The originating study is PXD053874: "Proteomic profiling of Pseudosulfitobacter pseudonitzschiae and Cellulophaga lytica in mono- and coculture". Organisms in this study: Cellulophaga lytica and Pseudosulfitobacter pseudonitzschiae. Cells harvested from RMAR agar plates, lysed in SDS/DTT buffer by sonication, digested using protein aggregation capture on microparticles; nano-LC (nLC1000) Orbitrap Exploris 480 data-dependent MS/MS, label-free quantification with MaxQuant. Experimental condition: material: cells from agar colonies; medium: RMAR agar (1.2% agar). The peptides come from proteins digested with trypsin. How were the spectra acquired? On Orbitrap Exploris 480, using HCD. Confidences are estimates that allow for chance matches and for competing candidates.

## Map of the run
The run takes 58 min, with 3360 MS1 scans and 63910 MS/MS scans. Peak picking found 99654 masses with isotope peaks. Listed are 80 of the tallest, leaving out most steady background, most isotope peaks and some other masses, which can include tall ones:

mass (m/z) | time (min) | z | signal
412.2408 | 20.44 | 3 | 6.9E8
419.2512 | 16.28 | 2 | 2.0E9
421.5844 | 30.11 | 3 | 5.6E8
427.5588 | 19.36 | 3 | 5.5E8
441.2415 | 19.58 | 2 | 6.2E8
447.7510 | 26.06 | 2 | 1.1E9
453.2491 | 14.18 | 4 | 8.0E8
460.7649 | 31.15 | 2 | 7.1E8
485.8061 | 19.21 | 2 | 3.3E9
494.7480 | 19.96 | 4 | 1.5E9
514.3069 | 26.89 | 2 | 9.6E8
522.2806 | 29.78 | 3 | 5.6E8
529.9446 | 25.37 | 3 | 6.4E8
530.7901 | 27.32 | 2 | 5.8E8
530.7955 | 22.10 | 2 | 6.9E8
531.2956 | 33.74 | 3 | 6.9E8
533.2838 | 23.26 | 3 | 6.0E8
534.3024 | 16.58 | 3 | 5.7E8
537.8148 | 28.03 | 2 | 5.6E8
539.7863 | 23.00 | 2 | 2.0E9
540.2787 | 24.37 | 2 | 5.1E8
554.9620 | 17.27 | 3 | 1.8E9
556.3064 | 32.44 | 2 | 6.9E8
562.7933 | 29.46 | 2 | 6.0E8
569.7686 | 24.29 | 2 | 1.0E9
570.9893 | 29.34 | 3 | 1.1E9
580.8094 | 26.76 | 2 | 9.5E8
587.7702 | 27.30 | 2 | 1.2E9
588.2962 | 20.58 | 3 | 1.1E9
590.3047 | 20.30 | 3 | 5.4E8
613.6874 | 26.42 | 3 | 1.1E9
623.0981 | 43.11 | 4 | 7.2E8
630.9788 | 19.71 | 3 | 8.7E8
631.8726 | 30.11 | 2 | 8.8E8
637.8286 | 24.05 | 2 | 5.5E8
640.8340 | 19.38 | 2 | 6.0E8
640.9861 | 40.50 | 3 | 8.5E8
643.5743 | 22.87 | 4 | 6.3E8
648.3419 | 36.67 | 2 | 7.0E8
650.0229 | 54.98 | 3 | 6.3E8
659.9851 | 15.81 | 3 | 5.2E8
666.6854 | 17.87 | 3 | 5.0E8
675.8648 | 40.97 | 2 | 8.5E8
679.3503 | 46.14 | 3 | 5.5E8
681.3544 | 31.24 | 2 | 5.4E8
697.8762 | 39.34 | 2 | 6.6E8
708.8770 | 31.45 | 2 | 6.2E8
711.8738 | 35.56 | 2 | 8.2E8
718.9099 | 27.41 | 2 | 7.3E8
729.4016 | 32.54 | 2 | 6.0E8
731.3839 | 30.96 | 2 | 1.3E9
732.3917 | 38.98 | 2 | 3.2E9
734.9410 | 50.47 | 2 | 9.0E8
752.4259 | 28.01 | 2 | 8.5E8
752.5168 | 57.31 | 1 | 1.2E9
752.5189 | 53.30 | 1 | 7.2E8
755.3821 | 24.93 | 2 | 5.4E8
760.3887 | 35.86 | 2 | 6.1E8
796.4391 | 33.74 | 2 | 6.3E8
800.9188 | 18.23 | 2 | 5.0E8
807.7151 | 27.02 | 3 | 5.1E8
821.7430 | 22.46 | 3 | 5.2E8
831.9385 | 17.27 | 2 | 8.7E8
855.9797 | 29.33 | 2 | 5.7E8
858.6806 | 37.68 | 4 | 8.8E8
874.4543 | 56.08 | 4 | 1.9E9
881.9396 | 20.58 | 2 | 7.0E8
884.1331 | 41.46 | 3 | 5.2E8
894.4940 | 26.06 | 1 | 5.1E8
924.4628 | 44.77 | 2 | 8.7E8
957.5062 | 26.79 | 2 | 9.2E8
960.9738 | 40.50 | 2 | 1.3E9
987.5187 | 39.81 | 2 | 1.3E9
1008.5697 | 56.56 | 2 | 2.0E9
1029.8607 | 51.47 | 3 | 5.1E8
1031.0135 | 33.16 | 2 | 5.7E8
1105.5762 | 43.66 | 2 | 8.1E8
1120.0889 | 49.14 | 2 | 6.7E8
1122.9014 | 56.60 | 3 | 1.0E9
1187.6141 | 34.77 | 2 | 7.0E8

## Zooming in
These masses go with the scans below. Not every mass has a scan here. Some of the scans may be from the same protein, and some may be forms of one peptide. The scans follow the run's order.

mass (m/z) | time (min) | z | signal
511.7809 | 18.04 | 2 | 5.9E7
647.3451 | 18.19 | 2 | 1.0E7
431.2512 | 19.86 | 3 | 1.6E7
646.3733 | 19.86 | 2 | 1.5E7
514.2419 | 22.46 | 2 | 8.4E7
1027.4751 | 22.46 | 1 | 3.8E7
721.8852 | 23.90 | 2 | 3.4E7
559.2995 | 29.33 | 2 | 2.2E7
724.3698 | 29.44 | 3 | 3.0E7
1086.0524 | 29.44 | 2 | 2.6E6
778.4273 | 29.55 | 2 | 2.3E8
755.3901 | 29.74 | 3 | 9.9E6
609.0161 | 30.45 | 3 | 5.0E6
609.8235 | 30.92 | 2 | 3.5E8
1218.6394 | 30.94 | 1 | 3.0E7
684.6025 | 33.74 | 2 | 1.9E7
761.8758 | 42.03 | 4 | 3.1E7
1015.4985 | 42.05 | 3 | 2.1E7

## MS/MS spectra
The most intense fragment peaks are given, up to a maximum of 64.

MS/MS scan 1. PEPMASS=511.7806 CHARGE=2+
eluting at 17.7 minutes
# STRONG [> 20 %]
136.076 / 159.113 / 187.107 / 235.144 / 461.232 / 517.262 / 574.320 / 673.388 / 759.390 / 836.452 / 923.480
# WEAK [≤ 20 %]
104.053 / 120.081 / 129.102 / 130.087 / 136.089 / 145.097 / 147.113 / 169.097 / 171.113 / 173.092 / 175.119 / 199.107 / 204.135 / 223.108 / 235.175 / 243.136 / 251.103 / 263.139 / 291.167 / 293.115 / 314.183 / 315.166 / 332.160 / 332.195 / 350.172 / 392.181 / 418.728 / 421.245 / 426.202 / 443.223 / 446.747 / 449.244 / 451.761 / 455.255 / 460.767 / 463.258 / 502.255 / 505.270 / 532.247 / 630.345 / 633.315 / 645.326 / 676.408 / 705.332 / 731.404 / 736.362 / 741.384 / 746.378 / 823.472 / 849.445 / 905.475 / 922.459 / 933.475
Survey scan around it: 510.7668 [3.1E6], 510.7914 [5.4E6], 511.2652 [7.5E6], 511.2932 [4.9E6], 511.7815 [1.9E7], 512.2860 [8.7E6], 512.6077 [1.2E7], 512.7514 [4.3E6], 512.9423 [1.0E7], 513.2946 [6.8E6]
First choice: VSYVIEQGK
Conf.: firm
What each peak is: 129.102: y1-H2O, 130.087: y1-NH3, 136.076: imm. Y, 147.113: y1, 159.113: a2, 169.097: b2-H2O, 187.107: b2, 204.135: y2, 223.108: internal SY-CO, 235.144: internal YV-CO, 243.136: internal IE, 251.103: internal SY, 263.139: internal YV, 314.183: y3-H2O, 315.166: y3-NH3, 332.160: b3-H2O, 332.195: y3, 350.172: b3, 418.728: y7++, 421.245: a4, 443.223: y4-H2O, 449.244: b4, 461.232: y4, 463.258: internal SYVI, 574.320: y5, 673.388: y6, 836.452: y7, 905.475: y8-H2O, 923.480: y8

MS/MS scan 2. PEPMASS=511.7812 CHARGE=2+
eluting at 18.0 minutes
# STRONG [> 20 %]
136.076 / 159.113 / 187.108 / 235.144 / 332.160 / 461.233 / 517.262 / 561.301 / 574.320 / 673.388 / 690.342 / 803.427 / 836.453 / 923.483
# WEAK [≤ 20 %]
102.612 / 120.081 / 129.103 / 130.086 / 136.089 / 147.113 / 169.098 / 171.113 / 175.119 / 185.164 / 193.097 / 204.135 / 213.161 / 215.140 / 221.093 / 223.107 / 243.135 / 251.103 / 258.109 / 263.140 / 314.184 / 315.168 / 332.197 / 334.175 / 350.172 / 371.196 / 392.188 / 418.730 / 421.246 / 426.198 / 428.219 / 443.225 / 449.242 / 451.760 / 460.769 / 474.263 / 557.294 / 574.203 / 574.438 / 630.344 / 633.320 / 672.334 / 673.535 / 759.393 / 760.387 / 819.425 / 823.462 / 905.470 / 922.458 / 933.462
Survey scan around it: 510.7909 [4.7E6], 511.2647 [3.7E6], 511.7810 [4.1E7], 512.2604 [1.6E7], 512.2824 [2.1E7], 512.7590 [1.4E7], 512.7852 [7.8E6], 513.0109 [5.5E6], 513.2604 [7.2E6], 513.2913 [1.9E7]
The same precursor as scan 1 and at about the same time. Recurring here: scan 1's y2, y3, y4, y5, y6, y7, y7++ and y8.
First choice: VSYVIEQGK
Conf.: firm
What each peak is: 129.103: y1-H2O, 130.086: y1-NH3, 136.076: imm. Y, 147.113: y1, 159.113: a2, 169.098: b2-H2O, 185.164: internal VI-CO, 187.108: b2, 204.135: y2, 213.161: internal VI, 215.140: internal IE-CO, 223.107: internal SY-CO, 235.144: internal YV-CO, 243.135: internal IE, 251.103: internal SY, 258.109: internal EQ, 263.140: internal YV, 314.184: y3-H2O, 315.168: y3-NH3, 332.160: b3-H2O, 332.197: y3, 350.172: b3, 371.196: internal IEQ, 418.730: y7++, 421.246: a4, 443.225: y4-H2O, 449.242: b4, 461.233: y4, 557.294: y5-NH3, 574.320: y5, 673.388: y6, 819.425: b7, 836.453: y7, 905.470: y8-H2O, 923.483: y8
Probably co-isolated: GYIESEVAR [z=2] - 175.119: y1, 221.093: b2, 334.175: b3, 561.301: y5, 690.342: y6, 803.427: y7

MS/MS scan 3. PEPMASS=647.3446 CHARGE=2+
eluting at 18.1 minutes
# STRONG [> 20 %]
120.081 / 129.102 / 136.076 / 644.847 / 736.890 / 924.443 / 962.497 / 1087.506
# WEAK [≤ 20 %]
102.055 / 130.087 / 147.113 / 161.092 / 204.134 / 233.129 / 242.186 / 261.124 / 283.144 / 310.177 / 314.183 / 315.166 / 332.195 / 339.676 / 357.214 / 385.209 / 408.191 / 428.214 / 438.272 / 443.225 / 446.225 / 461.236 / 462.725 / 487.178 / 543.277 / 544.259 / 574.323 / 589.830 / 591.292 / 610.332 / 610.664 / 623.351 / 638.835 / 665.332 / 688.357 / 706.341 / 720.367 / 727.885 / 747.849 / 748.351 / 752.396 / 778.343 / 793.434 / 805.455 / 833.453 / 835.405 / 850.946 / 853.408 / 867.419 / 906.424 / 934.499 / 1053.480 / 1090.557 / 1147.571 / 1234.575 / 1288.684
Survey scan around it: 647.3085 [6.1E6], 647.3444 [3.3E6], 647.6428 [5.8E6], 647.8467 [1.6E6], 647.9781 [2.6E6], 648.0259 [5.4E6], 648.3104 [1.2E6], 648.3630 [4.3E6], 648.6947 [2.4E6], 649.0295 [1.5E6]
Relative to scan 2, this peptide measures about 271.13 Da heavier. The peaks in common include scan 2's y1, y2, y3, y4 and y5. Shifted by that mass: scan 2's b4 to 720.367 (b6 here), b7 to 1090.557 (b9 here).
First choice: DRVSYVIEQGK
Conf.: firm
What each peak is: 102.055: imm. E, 129.102: y1-H2O, 130.087: y1-NH3, 136.076: imm. Y, 147.113: y1, 204.134: y2, 314.183: y3-H2O, 315.166: y3-NH3, 332.195: y3, 428.214: internal IEQG, 443.225: y4-H2O, 461.236: y4, 574.323: y5, 589.830: y10++, 638.835: precursor-NH3++, 720.367: b6, 805.455: a7, 833.453: b7, 934.499: a8, 962.497: b8, 1090.557: b9, 1147.571: b10

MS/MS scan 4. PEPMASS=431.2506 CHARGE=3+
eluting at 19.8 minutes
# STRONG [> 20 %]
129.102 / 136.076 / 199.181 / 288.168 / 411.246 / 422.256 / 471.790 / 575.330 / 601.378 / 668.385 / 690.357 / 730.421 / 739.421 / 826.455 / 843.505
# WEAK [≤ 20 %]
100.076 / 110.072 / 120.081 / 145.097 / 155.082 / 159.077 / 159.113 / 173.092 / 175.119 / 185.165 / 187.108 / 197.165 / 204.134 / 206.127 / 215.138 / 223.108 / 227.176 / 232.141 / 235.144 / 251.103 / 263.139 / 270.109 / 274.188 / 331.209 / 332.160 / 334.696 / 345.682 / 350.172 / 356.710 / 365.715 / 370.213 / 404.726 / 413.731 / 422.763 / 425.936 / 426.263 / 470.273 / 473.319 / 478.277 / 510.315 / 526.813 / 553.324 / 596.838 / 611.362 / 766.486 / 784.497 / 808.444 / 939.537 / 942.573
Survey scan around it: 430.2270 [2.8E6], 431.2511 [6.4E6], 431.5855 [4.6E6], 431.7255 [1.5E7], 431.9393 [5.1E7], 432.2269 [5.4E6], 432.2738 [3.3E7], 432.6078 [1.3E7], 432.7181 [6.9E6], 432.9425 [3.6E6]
Compared with scan 2, the neutral mass is about 269.18 Da heavier. Recurring here: that scan's b2 and b3. Moved by the same mass: that scan's y2 to 473.319 (y4 here), y3 to 601.378 (y5 here), y4 to 730.421 (y6 here), y5 to 843.505 (y7 here), y6 to 942.573 (y8 here).
First choice: VSYVIEQGKIR
Conf.: firm
What each peak is: 136.076: imm. Y, 159.113: a2, 175.119: y1, 187.108: b2, 332.160: b3-H2O, 350.172: b3, 356.710: y6-H2O++, 365.715: y6++, 422.256: y7++, 471.790: y8++, 473.319: y4, 553.324: y9++, 596.838: y10++, 601.378: y5, 730.421: y6, 843.505: y7, 942.573: y8
Probably co-isolated: KLLISAGTVHVR [z=3] - 274.188: y2, 411.246: y3, 510.315: y4, 611.362: y5, 668.385: y6, 739.421: y7, 784.497: b8, 826.455: y8, 939.537: y9

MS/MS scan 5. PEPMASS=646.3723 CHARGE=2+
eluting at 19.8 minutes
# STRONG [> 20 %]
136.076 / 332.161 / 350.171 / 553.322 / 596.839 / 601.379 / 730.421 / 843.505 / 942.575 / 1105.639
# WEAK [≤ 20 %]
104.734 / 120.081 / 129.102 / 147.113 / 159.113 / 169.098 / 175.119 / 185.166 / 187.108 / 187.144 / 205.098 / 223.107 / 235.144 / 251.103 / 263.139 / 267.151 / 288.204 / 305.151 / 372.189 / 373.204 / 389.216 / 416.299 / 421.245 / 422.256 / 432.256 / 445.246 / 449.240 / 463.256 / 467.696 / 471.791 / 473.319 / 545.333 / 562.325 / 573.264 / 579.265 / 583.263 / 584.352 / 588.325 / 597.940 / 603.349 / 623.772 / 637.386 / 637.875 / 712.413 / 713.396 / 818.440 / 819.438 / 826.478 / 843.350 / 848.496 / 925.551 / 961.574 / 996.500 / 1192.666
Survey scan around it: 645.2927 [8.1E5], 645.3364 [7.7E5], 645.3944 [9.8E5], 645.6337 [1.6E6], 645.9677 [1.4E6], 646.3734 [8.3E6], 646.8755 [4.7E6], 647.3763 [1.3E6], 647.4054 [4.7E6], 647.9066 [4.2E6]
The same neutral mass as scan 4, at another charge and at about the same time. The peaks in common include that scan's y5, y6, y7, y7++, y8, y8++, y9++ and y10++.
First choice: VSYVIEQGKIR
Conf.: firm
What each peak is: 136.076: imm. Y, 159.113: a2, 169.098: b2-H2O, 175.119: y1, 187.108: b2, 223.107: internal SY-CO, 235.144: internal YV-CO, 251.103: internal SY, 263.139: internal YV, 288.204: y2, 332.161: b3-H2O, 350.171: b3, 416.299: y3, 421.245: a4, 422.256: y7++, 449.240: b4, 463.256: internal SYVI, 471.791: y8++, 473.319: y4, 553.322: y9++, 562.325: b5, 584.352: y5-NH3, 588.325: y10-NH3++, 596.839: y10++, 601.379: y5, 712.413: y6-H2O, 713.396: y6-NH3, 730.421: y6, 826.478: y7-NH3, 843.505: y7, 925.551: y8-NH3, 942.575: y8, 1105.639: y9, 1192.666: y10

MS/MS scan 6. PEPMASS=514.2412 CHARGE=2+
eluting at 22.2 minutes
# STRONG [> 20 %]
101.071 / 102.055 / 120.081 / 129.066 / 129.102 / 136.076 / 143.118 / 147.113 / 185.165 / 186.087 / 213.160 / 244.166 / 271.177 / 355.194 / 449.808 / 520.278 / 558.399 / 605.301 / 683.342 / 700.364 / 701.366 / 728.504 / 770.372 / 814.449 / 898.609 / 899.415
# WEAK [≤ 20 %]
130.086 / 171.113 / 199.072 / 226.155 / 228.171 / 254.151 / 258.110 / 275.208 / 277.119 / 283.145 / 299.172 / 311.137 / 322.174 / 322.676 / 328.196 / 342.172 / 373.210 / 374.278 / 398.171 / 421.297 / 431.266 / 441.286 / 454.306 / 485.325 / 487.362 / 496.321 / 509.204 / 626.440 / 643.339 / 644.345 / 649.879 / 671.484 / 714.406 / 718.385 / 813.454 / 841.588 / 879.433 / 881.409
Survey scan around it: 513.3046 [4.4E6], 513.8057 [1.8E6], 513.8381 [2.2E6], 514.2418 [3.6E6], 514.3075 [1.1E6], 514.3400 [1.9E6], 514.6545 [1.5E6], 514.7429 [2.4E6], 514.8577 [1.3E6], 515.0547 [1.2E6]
First choice: GAESYFEPK
Conf.: firm
What each peak is: 101.071: a2, 102.055: imm. E, 120.081: imm. F, 129.066: b2, 129.102: y1-H2O, 130.086: y1-NH3, 136.076: imm. Y, 147.113: y1, 226.155: y2-H2O, 244.166: y2, 258.110: b3, 277.119: internal FE, 283.145: internal YF-CO, 311.137: internal YF, 342.172: y5++, 355.194: y3-H2O, 373.210: y3, 398.171: internal SYF, 520.278: y4, 683.342: y5, 770.372: y6, 881.409: y7-H2O, 899.415: y7
Probably co-isolated: GAGLGLAIVKK [z=2] - 186.087: b3, 275.208: y2, 299.172: b4, 374.278: y3, 487.362: y4, 558.399: y5, 671.484: y6, 728.504: y7, 841.588: y8, 898.609: y9

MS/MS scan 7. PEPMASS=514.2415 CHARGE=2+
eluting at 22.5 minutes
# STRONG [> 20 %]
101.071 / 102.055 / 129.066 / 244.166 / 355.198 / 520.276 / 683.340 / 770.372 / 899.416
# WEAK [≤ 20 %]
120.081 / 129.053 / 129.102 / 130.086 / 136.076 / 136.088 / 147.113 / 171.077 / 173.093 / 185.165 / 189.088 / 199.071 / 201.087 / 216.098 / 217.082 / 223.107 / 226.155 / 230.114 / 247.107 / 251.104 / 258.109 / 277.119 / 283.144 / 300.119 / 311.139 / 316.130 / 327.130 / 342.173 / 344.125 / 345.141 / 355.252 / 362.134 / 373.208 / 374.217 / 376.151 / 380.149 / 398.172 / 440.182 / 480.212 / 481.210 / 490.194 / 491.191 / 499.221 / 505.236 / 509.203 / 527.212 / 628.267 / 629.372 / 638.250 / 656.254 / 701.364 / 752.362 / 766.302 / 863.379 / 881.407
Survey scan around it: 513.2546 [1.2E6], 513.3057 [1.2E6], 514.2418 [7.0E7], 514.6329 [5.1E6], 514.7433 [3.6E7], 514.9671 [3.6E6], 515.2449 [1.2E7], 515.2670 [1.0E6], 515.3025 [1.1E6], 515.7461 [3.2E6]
Same precursor as scan 6 and at about the same time. Shared peaks include that scan's y1, y2, y3, y4, y5, y5++, y6 and y7.
First choice: GAESYFEPK
Conf.: firm
What each peak is: 101.071: a2, 102.055: imm. E, 120.081: imm. F, 129.066: b2, 129.102: y1-H2O, 130.086: y1-NH3, 136.076: imm. Y, 147.113: y1, 173.093: internal AE-CO, 189.088: internal ES-CO, 199.071: internal ES-H2O, 201.087: internal AE, 217.082: internal ES, 223.107: internal SY-CO, 226.155: y2-H2O, 230.114: a3, 244.166: y2, 251.104: internal SY, 258.109: b3, 277.119: internal FE, 283.144: internal YF-CO, 311.139: internal YF, 327.130: b4-H2O, 342.173: y5++, 345.141: b4, 355.198: y3-H2O, 362.134: internal ESY-H2O, 373.208: y3, 380.149: internal ESY, 398.172: internal SYF, 440.182: internal YFE, 490.194: b5-H2O, 505.236: precursor-H2O++, 520.276: y4, 527.212: internal ESYF, 683.340: y5, 752.362: y6-H2O, 766.302: b7-H2O, 770.372: y6, 881.407: y7-H2O, 899.416: y7

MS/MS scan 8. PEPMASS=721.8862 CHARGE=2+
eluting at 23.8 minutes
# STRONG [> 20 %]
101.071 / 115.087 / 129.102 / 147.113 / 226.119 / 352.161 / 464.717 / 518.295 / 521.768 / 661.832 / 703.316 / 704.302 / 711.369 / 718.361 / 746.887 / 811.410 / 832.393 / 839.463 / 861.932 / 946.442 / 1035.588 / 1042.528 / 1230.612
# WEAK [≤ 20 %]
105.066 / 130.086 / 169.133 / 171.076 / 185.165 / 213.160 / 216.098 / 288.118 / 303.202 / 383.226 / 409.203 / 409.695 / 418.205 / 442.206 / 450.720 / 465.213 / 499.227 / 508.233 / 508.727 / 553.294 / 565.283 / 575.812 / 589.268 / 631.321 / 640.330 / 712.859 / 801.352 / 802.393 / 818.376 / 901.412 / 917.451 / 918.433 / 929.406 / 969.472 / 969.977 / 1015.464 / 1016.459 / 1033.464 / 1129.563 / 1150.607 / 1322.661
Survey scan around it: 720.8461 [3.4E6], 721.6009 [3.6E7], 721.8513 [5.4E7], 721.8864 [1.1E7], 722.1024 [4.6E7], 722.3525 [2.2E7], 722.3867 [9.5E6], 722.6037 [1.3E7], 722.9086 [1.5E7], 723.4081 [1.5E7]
First choice: VLTSPLNSGGDINR
Conf.: good
What each peak is: 185.165: a2, 213.160: b2, 383.226: b4-H2O, 521.768: y10++, 565.283: y11++, 631.321: y6, 832.393: y8, 1042.528: y10, 1129.563: y11, 1230.612: y12

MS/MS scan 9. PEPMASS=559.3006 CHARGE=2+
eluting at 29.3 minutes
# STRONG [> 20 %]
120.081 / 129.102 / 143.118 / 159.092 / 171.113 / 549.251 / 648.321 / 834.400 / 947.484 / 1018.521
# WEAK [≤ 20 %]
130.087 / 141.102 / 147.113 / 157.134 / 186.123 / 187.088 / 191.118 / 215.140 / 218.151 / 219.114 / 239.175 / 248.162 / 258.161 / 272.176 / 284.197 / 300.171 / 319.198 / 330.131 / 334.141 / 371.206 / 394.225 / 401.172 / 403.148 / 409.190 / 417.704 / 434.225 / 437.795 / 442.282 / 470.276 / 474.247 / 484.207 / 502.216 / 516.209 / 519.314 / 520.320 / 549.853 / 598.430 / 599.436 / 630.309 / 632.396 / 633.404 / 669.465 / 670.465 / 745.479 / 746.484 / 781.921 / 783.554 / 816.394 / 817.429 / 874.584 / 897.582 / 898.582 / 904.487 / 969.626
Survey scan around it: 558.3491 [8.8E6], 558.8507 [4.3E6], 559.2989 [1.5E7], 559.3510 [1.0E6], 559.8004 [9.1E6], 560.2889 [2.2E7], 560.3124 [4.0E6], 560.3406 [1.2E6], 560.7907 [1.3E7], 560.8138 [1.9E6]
First choice: VALWVDDATK
Conf.: firm
What each peak is: 129.102: y1-H2O, 130.087: y1-NH3, 143.118: a2, 147.113: y1, 159.092: imm. W, 171.113: b2, 248.162: y2, 272.176: internal LW-CO, 284.197: b3, 300.171: internal LW, 319.198: y3, 330.131: internal VDD, 371.206: internal ALW, 403.148: internal DDAT, 409.190: y7-NH3++, 417.704: y7++, 434.225: y4, 442.282: a4, 470.276: b4, 474.247: y8++, 516.209: internal WVDD, 549.251: y5, 630.309: y6-H2O, 648.321: y6, 816.394: y7-H2O, 834.400: y7, 947.484: y8, 1018.521: y9

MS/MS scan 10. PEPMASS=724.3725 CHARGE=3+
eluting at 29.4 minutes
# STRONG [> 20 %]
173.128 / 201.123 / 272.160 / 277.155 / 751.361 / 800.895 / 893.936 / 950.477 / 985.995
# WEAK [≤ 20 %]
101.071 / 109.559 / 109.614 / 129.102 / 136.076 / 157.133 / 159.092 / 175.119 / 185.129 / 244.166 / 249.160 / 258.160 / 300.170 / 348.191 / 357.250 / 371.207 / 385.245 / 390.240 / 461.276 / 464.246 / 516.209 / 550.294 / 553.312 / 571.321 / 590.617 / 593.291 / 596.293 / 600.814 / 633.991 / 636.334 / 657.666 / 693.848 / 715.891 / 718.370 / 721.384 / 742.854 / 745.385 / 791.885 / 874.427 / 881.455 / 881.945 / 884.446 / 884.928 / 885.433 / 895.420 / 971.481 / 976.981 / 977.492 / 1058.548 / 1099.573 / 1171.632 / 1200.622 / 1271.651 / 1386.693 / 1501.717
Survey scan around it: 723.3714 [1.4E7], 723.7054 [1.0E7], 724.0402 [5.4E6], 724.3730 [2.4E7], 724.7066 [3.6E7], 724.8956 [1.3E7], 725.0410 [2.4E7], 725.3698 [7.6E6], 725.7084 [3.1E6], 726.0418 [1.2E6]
First choice: TVALWVDDATKSYKETTSR
Conf.: firm
What each peak is: 136.076: imm. Y, 157.133: internal AL-CO, 159.092: imm. W, 173.128: a2, 175.119: y1, 185.129: internal AL, 201.123: b2, 244.166: a3, 272.160: b3, 300.170: internal LW, 357.250: a4, 371.207: internal ALW, 385.245: b4, 464.246: y4, 516.209: internal WVDD, 550.294: y9++, 553.312: b5-H2O, 571.321: b5, 593.291: y5, 600.814: b11++, 633.991: y16+++, 636.334: y11++, 657.666: y17+++, 693.848: y12++, 718.370: precursor-H2O+++, 721.384: y6, 742.854: y13-NH3++, 751.361: y13++, 791.885: y14-H2O++, 800.895: y14++, 884.446: y7, 884.928: y15-H2O++, 893.936: y15++, 950.477: y16++, 971.481: b9, 976.981: y17-H2O++, 977.492: y17-NH3++, 985.995: y17++, 1099.573: y9, 1200.622: b11, 1271.651: y11, 1386.693: y12, 1501.717: y13

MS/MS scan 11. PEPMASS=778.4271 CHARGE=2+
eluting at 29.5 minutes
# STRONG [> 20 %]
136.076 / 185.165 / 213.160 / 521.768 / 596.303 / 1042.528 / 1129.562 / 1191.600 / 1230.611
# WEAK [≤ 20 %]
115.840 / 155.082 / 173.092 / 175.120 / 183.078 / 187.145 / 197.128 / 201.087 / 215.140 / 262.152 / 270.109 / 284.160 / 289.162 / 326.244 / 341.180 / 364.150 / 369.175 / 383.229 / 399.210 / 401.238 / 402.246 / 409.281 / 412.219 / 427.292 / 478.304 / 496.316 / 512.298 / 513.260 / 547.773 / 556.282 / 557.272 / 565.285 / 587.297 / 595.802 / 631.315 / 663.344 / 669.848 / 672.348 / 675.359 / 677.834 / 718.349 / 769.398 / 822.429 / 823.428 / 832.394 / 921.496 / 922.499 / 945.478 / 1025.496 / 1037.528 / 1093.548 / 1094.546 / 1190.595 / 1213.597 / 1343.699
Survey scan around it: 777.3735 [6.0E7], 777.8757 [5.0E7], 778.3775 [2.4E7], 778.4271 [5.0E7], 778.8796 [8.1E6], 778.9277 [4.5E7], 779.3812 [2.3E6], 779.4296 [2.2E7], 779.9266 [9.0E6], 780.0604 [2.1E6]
Compared with scan 8, this peptide measures about 113.08 Da heavier. Recurring here: scan 8's y6, y8, y10, y10++, y11, y11++ and y12. Moved by the same mass: scan 8's b2 to 326.244 (b3 here).
First choice: LVLTSPLNSGGDINR
Conf.: firm
What each peak is: 175.120: y1, 185.165: a2, 187.145: internal LT-CO, 197.128: internal LT-H2O, 213.160: b2, 215.140: internal LT, 289.162: y2, 326.244: b3, 401.238: internal VLTS, 402.246: y3, 409.281: b4-H2O, 412.219: internal SPLN, 427.292: b4, 496.316: b5-H2O, 513.260: y10-NH3++, 521.768: y10++, 556.282: y5-H2O, 557.272: y5-NH3, 565.285: y11++, 631.315: y6, 663.344: y13-H2O++, 672.348: y13++, 718.349: y7, 832.394: y8, 945.478: y9, 1025.496: y10-NH3, 1042.528: y10, 1129.562: y11, 1230.611: y12, 1343.699: y13

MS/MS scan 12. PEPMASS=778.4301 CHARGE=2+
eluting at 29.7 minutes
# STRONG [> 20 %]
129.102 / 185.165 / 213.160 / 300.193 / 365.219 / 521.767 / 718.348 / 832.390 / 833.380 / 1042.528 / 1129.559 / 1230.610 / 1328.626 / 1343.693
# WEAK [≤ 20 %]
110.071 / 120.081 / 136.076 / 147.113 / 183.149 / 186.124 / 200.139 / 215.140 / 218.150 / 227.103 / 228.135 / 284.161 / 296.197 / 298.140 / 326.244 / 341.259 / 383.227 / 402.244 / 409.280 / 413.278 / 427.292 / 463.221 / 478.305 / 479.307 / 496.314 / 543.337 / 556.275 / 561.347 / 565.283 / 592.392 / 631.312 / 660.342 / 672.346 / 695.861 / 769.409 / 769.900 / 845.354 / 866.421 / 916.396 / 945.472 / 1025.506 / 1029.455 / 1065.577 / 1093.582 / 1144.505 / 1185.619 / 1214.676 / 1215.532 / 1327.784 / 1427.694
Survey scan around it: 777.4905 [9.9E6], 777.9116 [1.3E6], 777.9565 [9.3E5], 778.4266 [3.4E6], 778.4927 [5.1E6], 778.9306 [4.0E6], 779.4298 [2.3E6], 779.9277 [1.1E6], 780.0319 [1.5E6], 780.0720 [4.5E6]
The same precursor as scan 11 and at about the same time. The peaks in common include that scan's y9, y10, y10++, y11, y11++, y12, y13 and y13++.
First choice: LVLTSPLNSGGDINR
Conf.: firm
What each peak is: 185.165: a2, 200.139: internal LN-CO, 213.160: b2, 215.140: internal LT, 228.135: internal LN, 326.244: b3, 402.244: y3, 409.280: b4-H2O, 427.292: b4, 496.314: b5-H2O, 521.767: y10++, 565.283: y11++, 631.312: y6, 672.346: y13++, 718.348: y7, 832.390: y8, 945.472: y9, 1025.506: y10-NH3, 1042.528: y10, 1129.559: y11, 1230.610: y12, 1343.693: y13

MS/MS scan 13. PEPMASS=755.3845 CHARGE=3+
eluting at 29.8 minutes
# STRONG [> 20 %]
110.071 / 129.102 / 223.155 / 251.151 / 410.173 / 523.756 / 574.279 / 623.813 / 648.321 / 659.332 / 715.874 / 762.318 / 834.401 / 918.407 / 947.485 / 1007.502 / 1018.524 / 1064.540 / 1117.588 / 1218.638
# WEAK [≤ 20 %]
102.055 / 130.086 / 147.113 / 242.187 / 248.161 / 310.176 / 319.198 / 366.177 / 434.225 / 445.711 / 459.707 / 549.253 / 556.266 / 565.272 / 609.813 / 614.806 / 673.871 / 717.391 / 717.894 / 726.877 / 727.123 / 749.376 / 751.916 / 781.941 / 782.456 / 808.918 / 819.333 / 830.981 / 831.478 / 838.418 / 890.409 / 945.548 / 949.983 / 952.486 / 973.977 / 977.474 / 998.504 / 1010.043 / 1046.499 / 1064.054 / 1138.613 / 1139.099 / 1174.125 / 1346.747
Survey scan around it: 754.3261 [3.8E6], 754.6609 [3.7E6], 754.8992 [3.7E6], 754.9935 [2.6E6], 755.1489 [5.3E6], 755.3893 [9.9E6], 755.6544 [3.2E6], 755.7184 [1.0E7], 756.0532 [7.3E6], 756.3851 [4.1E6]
Against scan 9, the neutral mass is about 1146.55 Da heavier. The peaks in common include that scan's y2, y3, y4, y5, y6, y7, y8 and y9.
First choice: HIDAH[Oxidation]GDGVKTVALWVDDATK
Conf.: fair
What each peak is: 110.071: imm. H, 129.102: y1-H2O, 130.086: y1-NH3, 147.113: y1, 223.155: a2, 248.161: y2, 251.151: b2, 319.198: y3, 366.177: b3, 410.173: b8++, 434.225: y4, 459.707: b9++, 523.756: b10++, 549.253: y5, 565.272: b11-H2O++, 574.279: b11++, 614.806: b12-H2O++, 623.813: b12++, 648.321: y6, 659.332: b13++, 673.871: y12++, 715.874: b14++, 749.376: precursor-H2O+++, 751.916: y14++, 762.318: b7, 808.918: b15++, 819.333: b8, 834.401: y7, 890.409: a9, 918.407: b9, 947.485: y8, 949.983: y18++, 1007.502: y19++, 1018.524: y9, 1046.499: b10, 1117.588: y10, 1218.638: y11

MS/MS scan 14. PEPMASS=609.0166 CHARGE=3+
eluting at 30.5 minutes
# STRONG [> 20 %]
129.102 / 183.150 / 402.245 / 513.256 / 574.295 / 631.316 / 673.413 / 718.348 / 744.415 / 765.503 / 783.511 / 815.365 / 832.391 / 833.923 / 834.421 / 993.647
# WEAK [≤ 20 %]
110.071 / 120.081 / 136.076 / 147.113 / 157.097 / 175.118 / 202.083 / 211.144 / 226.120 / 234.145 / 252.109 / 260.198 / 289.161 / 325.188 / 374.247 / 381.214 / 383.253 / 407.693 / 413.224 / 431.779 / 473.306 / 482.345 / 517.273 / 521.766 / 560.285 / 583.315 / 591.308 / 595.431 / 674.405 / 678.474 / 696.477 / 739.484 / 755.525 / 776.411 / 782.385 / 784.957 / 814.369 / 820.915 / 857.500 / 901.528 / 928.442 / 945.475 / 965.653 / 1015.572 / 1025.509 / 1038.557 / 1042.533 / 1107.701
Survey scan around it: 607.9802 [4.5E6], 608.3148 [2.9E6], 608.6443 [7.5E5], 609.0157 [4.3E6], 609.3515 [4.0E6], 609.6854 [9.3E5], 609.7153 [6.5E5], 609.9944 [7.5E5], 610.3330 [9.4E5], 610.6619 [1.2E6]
Compared with scan 12, this peptide measures about 269.18 Da heavier. Recurring here: scan 12's y3, y6, y7, y8, y9, y10 and y10++. Shifted by that mass: that scan's b2 to 482.345 (b4 here), b3 to 595.431 (b5 here), b4 to 696.477 (b6 here).
First choice: IRLVLTSPLNSGGDINR
Conf.: firm
What each peak is: 175.118: y1, 183.150: internal PL-CO, 202.083: internal NS, 211.144: internal PL, 289.161: y2, 325.188: internal PLN, 383.253: b7-H2O++, 402.245: y3, 407.693: y8-H2O++, 431.779: b8-H2O++, 482.345: b4, 513.256: y10-NH3++, 517.273: y4, 521.766: y10++, 574.295: y5, 595.431: b5, 631.316: y6, 696.477: b6, 718.348: y7, 765.503: b7-H2O, 783.511: b7, 815.365: y8-NH3, 832.391: y8, 928.442: y9-NH3, 945.475: y9, 965.653: a9, 993.647: b9, 1025.509: y10-NH3, 1042.533: y10

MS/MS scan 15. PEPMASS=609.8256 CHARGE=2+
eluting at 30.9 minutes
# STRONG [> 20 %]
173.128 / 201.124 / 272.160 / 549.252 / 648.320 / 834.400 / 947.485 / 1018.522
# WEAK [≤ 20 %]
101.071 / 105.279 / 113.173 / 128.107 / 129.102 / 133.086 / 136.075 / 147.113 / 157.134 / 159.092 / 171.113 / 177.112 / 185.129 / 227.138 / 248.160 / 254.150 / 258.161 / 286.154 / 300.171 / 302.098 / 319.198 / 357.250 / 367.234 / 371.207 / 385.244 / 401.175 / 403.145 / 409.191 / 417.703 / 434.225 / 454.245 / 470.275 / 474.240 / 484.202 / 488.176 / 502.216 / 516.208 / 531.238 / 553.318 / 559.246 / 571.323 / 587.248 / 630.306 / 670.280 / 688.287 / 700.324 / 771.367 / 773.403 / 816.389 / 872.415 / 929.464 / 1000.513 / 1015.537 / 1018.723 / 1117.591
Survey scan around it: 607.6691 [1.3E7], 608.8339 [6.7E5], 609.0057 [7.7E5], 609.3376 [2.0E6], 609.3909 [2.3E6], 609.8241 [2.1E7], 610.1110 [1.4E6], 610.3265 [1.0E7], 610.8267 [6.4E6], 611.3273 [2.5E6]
Relative to scan 9, this peptide measures about 101.05 Da heavier. The peaks in common include scan 9's y3, y4, y5, y6, y7, y7++, y8 and y9. Shifted by that mass: that scan's b2 to 272.160 (b3 here), b3 to 385.244 (b4 here), b4 to 571.323 (b5 here).
First choice: TVALWVDDATK
Conf.: firm
What each peak is: 129.102: y1-H2O, 147.113: y1, 157.134: internal AL-CO, 159.092: imm. W, 171.113: internal VA, 173.128: a2, 185.129: internal AL, 201.124: b2, 248.160: y2, 254.150: b3-H2O, 258.161: internal WV-CO, 272.160: b3, 286.154: internal WV, 300.171: internal LW, 302.098: internal DDA, 319.198: y3, 357.250: a4, 367.234: b4-H2O, 371.207: internal ALW, 385.244: b4, 403.145: internal DDAT, 409.191: y7-NH3++, 417.703: y7++, 434.225: y4, 470.275: internal VALW, 516.208: internal WVDD, 531.238: y5-H2O, 549.252: y5, 553.318: b5-H2O, 571.323: b5, 630.306: y6-H2O, 648.320: y6, 816.389: y7-H2O, 834.400: y7, 929.464: y8-H2O, 947.485: y8, 1000.513: y9-H2O, 1018.522: y9, 1117.591: y10

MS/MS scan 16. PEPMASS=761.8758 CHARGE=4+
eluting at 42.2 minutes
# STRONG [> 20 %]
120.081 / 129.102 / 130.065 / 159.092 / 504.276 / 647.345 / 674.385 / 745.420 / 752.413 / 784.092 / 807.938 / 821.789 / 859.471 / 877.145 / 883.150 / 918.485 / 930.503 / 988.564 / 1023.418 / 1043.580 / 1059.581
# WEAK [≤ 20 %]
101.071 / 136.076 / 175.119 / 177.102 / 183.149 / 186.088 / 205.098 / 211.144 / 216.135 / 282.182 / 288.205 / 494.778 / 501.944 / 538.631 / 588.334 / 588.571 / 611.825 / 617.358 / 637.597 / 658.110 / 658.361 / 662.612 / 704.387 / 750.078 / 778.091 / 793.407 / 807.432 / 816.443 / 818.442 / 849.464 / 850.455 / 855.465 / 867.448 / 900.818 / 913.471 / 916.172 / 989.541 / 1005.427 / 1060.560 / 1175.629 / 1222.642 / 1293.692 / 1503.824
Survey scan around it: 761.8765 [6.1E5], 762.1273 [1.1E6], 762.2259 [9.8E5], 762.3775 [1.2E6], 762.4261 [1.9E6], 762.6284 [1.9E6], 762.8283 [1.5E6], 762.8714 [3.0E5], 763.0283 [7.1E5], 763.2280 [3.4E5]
First choice: QAAHYYMSAWGFQPLAYAGLETGLKDR
Conf.: good
What each peak is: 101.071: a1, 120.081: imm. F, 136.076: imm. Y, 159.092: imm. W, 175.119: y1, 282.182: internal PLA, 494.778: y9++, 501.944: y14+++, 611.825: y11++, 647.345: y12++, 752.413: y14++, 807.432: y15-H2O++, 807.938: y15-NH3++, 816.443: y15++, 818.442: y7, 918.485: y17++, 1005.427: b9-H2O, 1059.581: y10, 1222.642: y11, 1293.692: y12, 1503.824: y14
Probably co-isolated: SKPHLNIGTIGHVDHGKTTLTAAITTVLANAGLSELR [z=5] - 216.135: b2, 288.205: y2, 504.276: y4, 674.385: y6, 745.420: y7, 930.503: y9, 1043.580: y10

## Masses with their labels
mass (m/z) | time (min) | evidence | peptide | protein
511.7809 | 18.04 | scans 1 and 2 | VSYVIEQGK | 4-hydroxyphenylpyruvate dioxygenase (F0REV1)
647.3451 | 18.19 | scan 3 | DRVSYVIEQGK | 4-hydroxyphenylpyruvate dioxygenase (F0REV1)
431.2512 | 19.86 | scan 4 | VSYVIEQGKIR | 4-hydroxyphenylpyruvate dioxygenase (F0REV1)
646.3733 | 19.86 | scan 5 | VSYVIEQGKIR | 4-hydroxyphenylpyruvate dioxygenase (F0REV1)
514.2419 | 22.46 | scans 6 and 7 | GAESYFEPK | 4-hydroxyphenylpyruvate dioxygenase (F0REV1)
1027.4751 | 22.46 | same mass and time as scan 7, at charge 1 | GAESYFEPK | 4-hydroxyphenylpyruvate dioxygenase (F0REV1)
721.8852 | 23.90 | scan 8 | VLTSPLNSGGDINR | 4-hydroxyphenylpyruvate dioxygenase (F0REV1)
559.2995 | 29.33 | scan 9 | VALWVDDATK | 4-hydroxyphenylpyruvate dioxygenase (F0REV1)
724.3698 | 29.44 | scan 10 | TVALWVDDATKSYKETTSR | 4-hydroxyphenylpyruvate dioxygenase (F0REV1)
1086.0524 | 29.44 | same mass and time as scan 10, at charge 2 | TVALWVDDATKSYKETTSR | 4-hydroxyphenylpyruvate dioxygenase (F0REV1)
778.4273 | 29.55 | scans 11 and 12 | LVLTSPLNSGGDINR | 4-hydroxyphenylpyruvate dioxygenase (F0REV1)
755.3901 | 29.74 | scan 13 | HIDAH[Oxidation]GDGVKTVALWVDDATK (uncertain) | 4-hydroxyphenylpyruvate dioxygenase (F0REV1), if the peptide is right
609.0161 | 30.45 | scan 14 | IRLVLTSPLNSGGDINR | 4-hydroxyphenylpyruvate dioxygenase (F0REV1)
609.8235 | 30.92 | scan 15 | TVALWVDDATK | 4-hydroxyphenylpyruvate dioxygenase (F0REV1)
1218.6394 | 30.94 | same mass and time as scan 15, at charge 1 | TVALWVDDATK | 4-hydroxyphenylpyruvate dioxygenase (F0REV1)
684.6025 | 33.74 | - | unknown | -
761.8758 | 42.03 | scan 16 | QAAHYYMSAWGFQPLAYAGLETGLKDR | 4-hydroxyphenylpyruvate dioxygenase (F0REV1)
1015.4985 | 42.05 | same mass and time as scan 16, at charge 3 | QAAHYYMSAWGFQPLAYAGLETGLKDR | 4-hydroxyphenylpyruvate dioxygenase (F0REV1)

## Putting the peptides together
- Scans 1, 2, 3, 4, 5, 6, 7, 8, 9, 10, 11, 12, 14, 15 and 16: 11 peptides of 4-hydroxyphenylpyruvate dioxygenase (Celly_1077, F0REV1). These scans cover residues 39-91 and 102-129 of its 380 residues. Scan 13 may belong here too.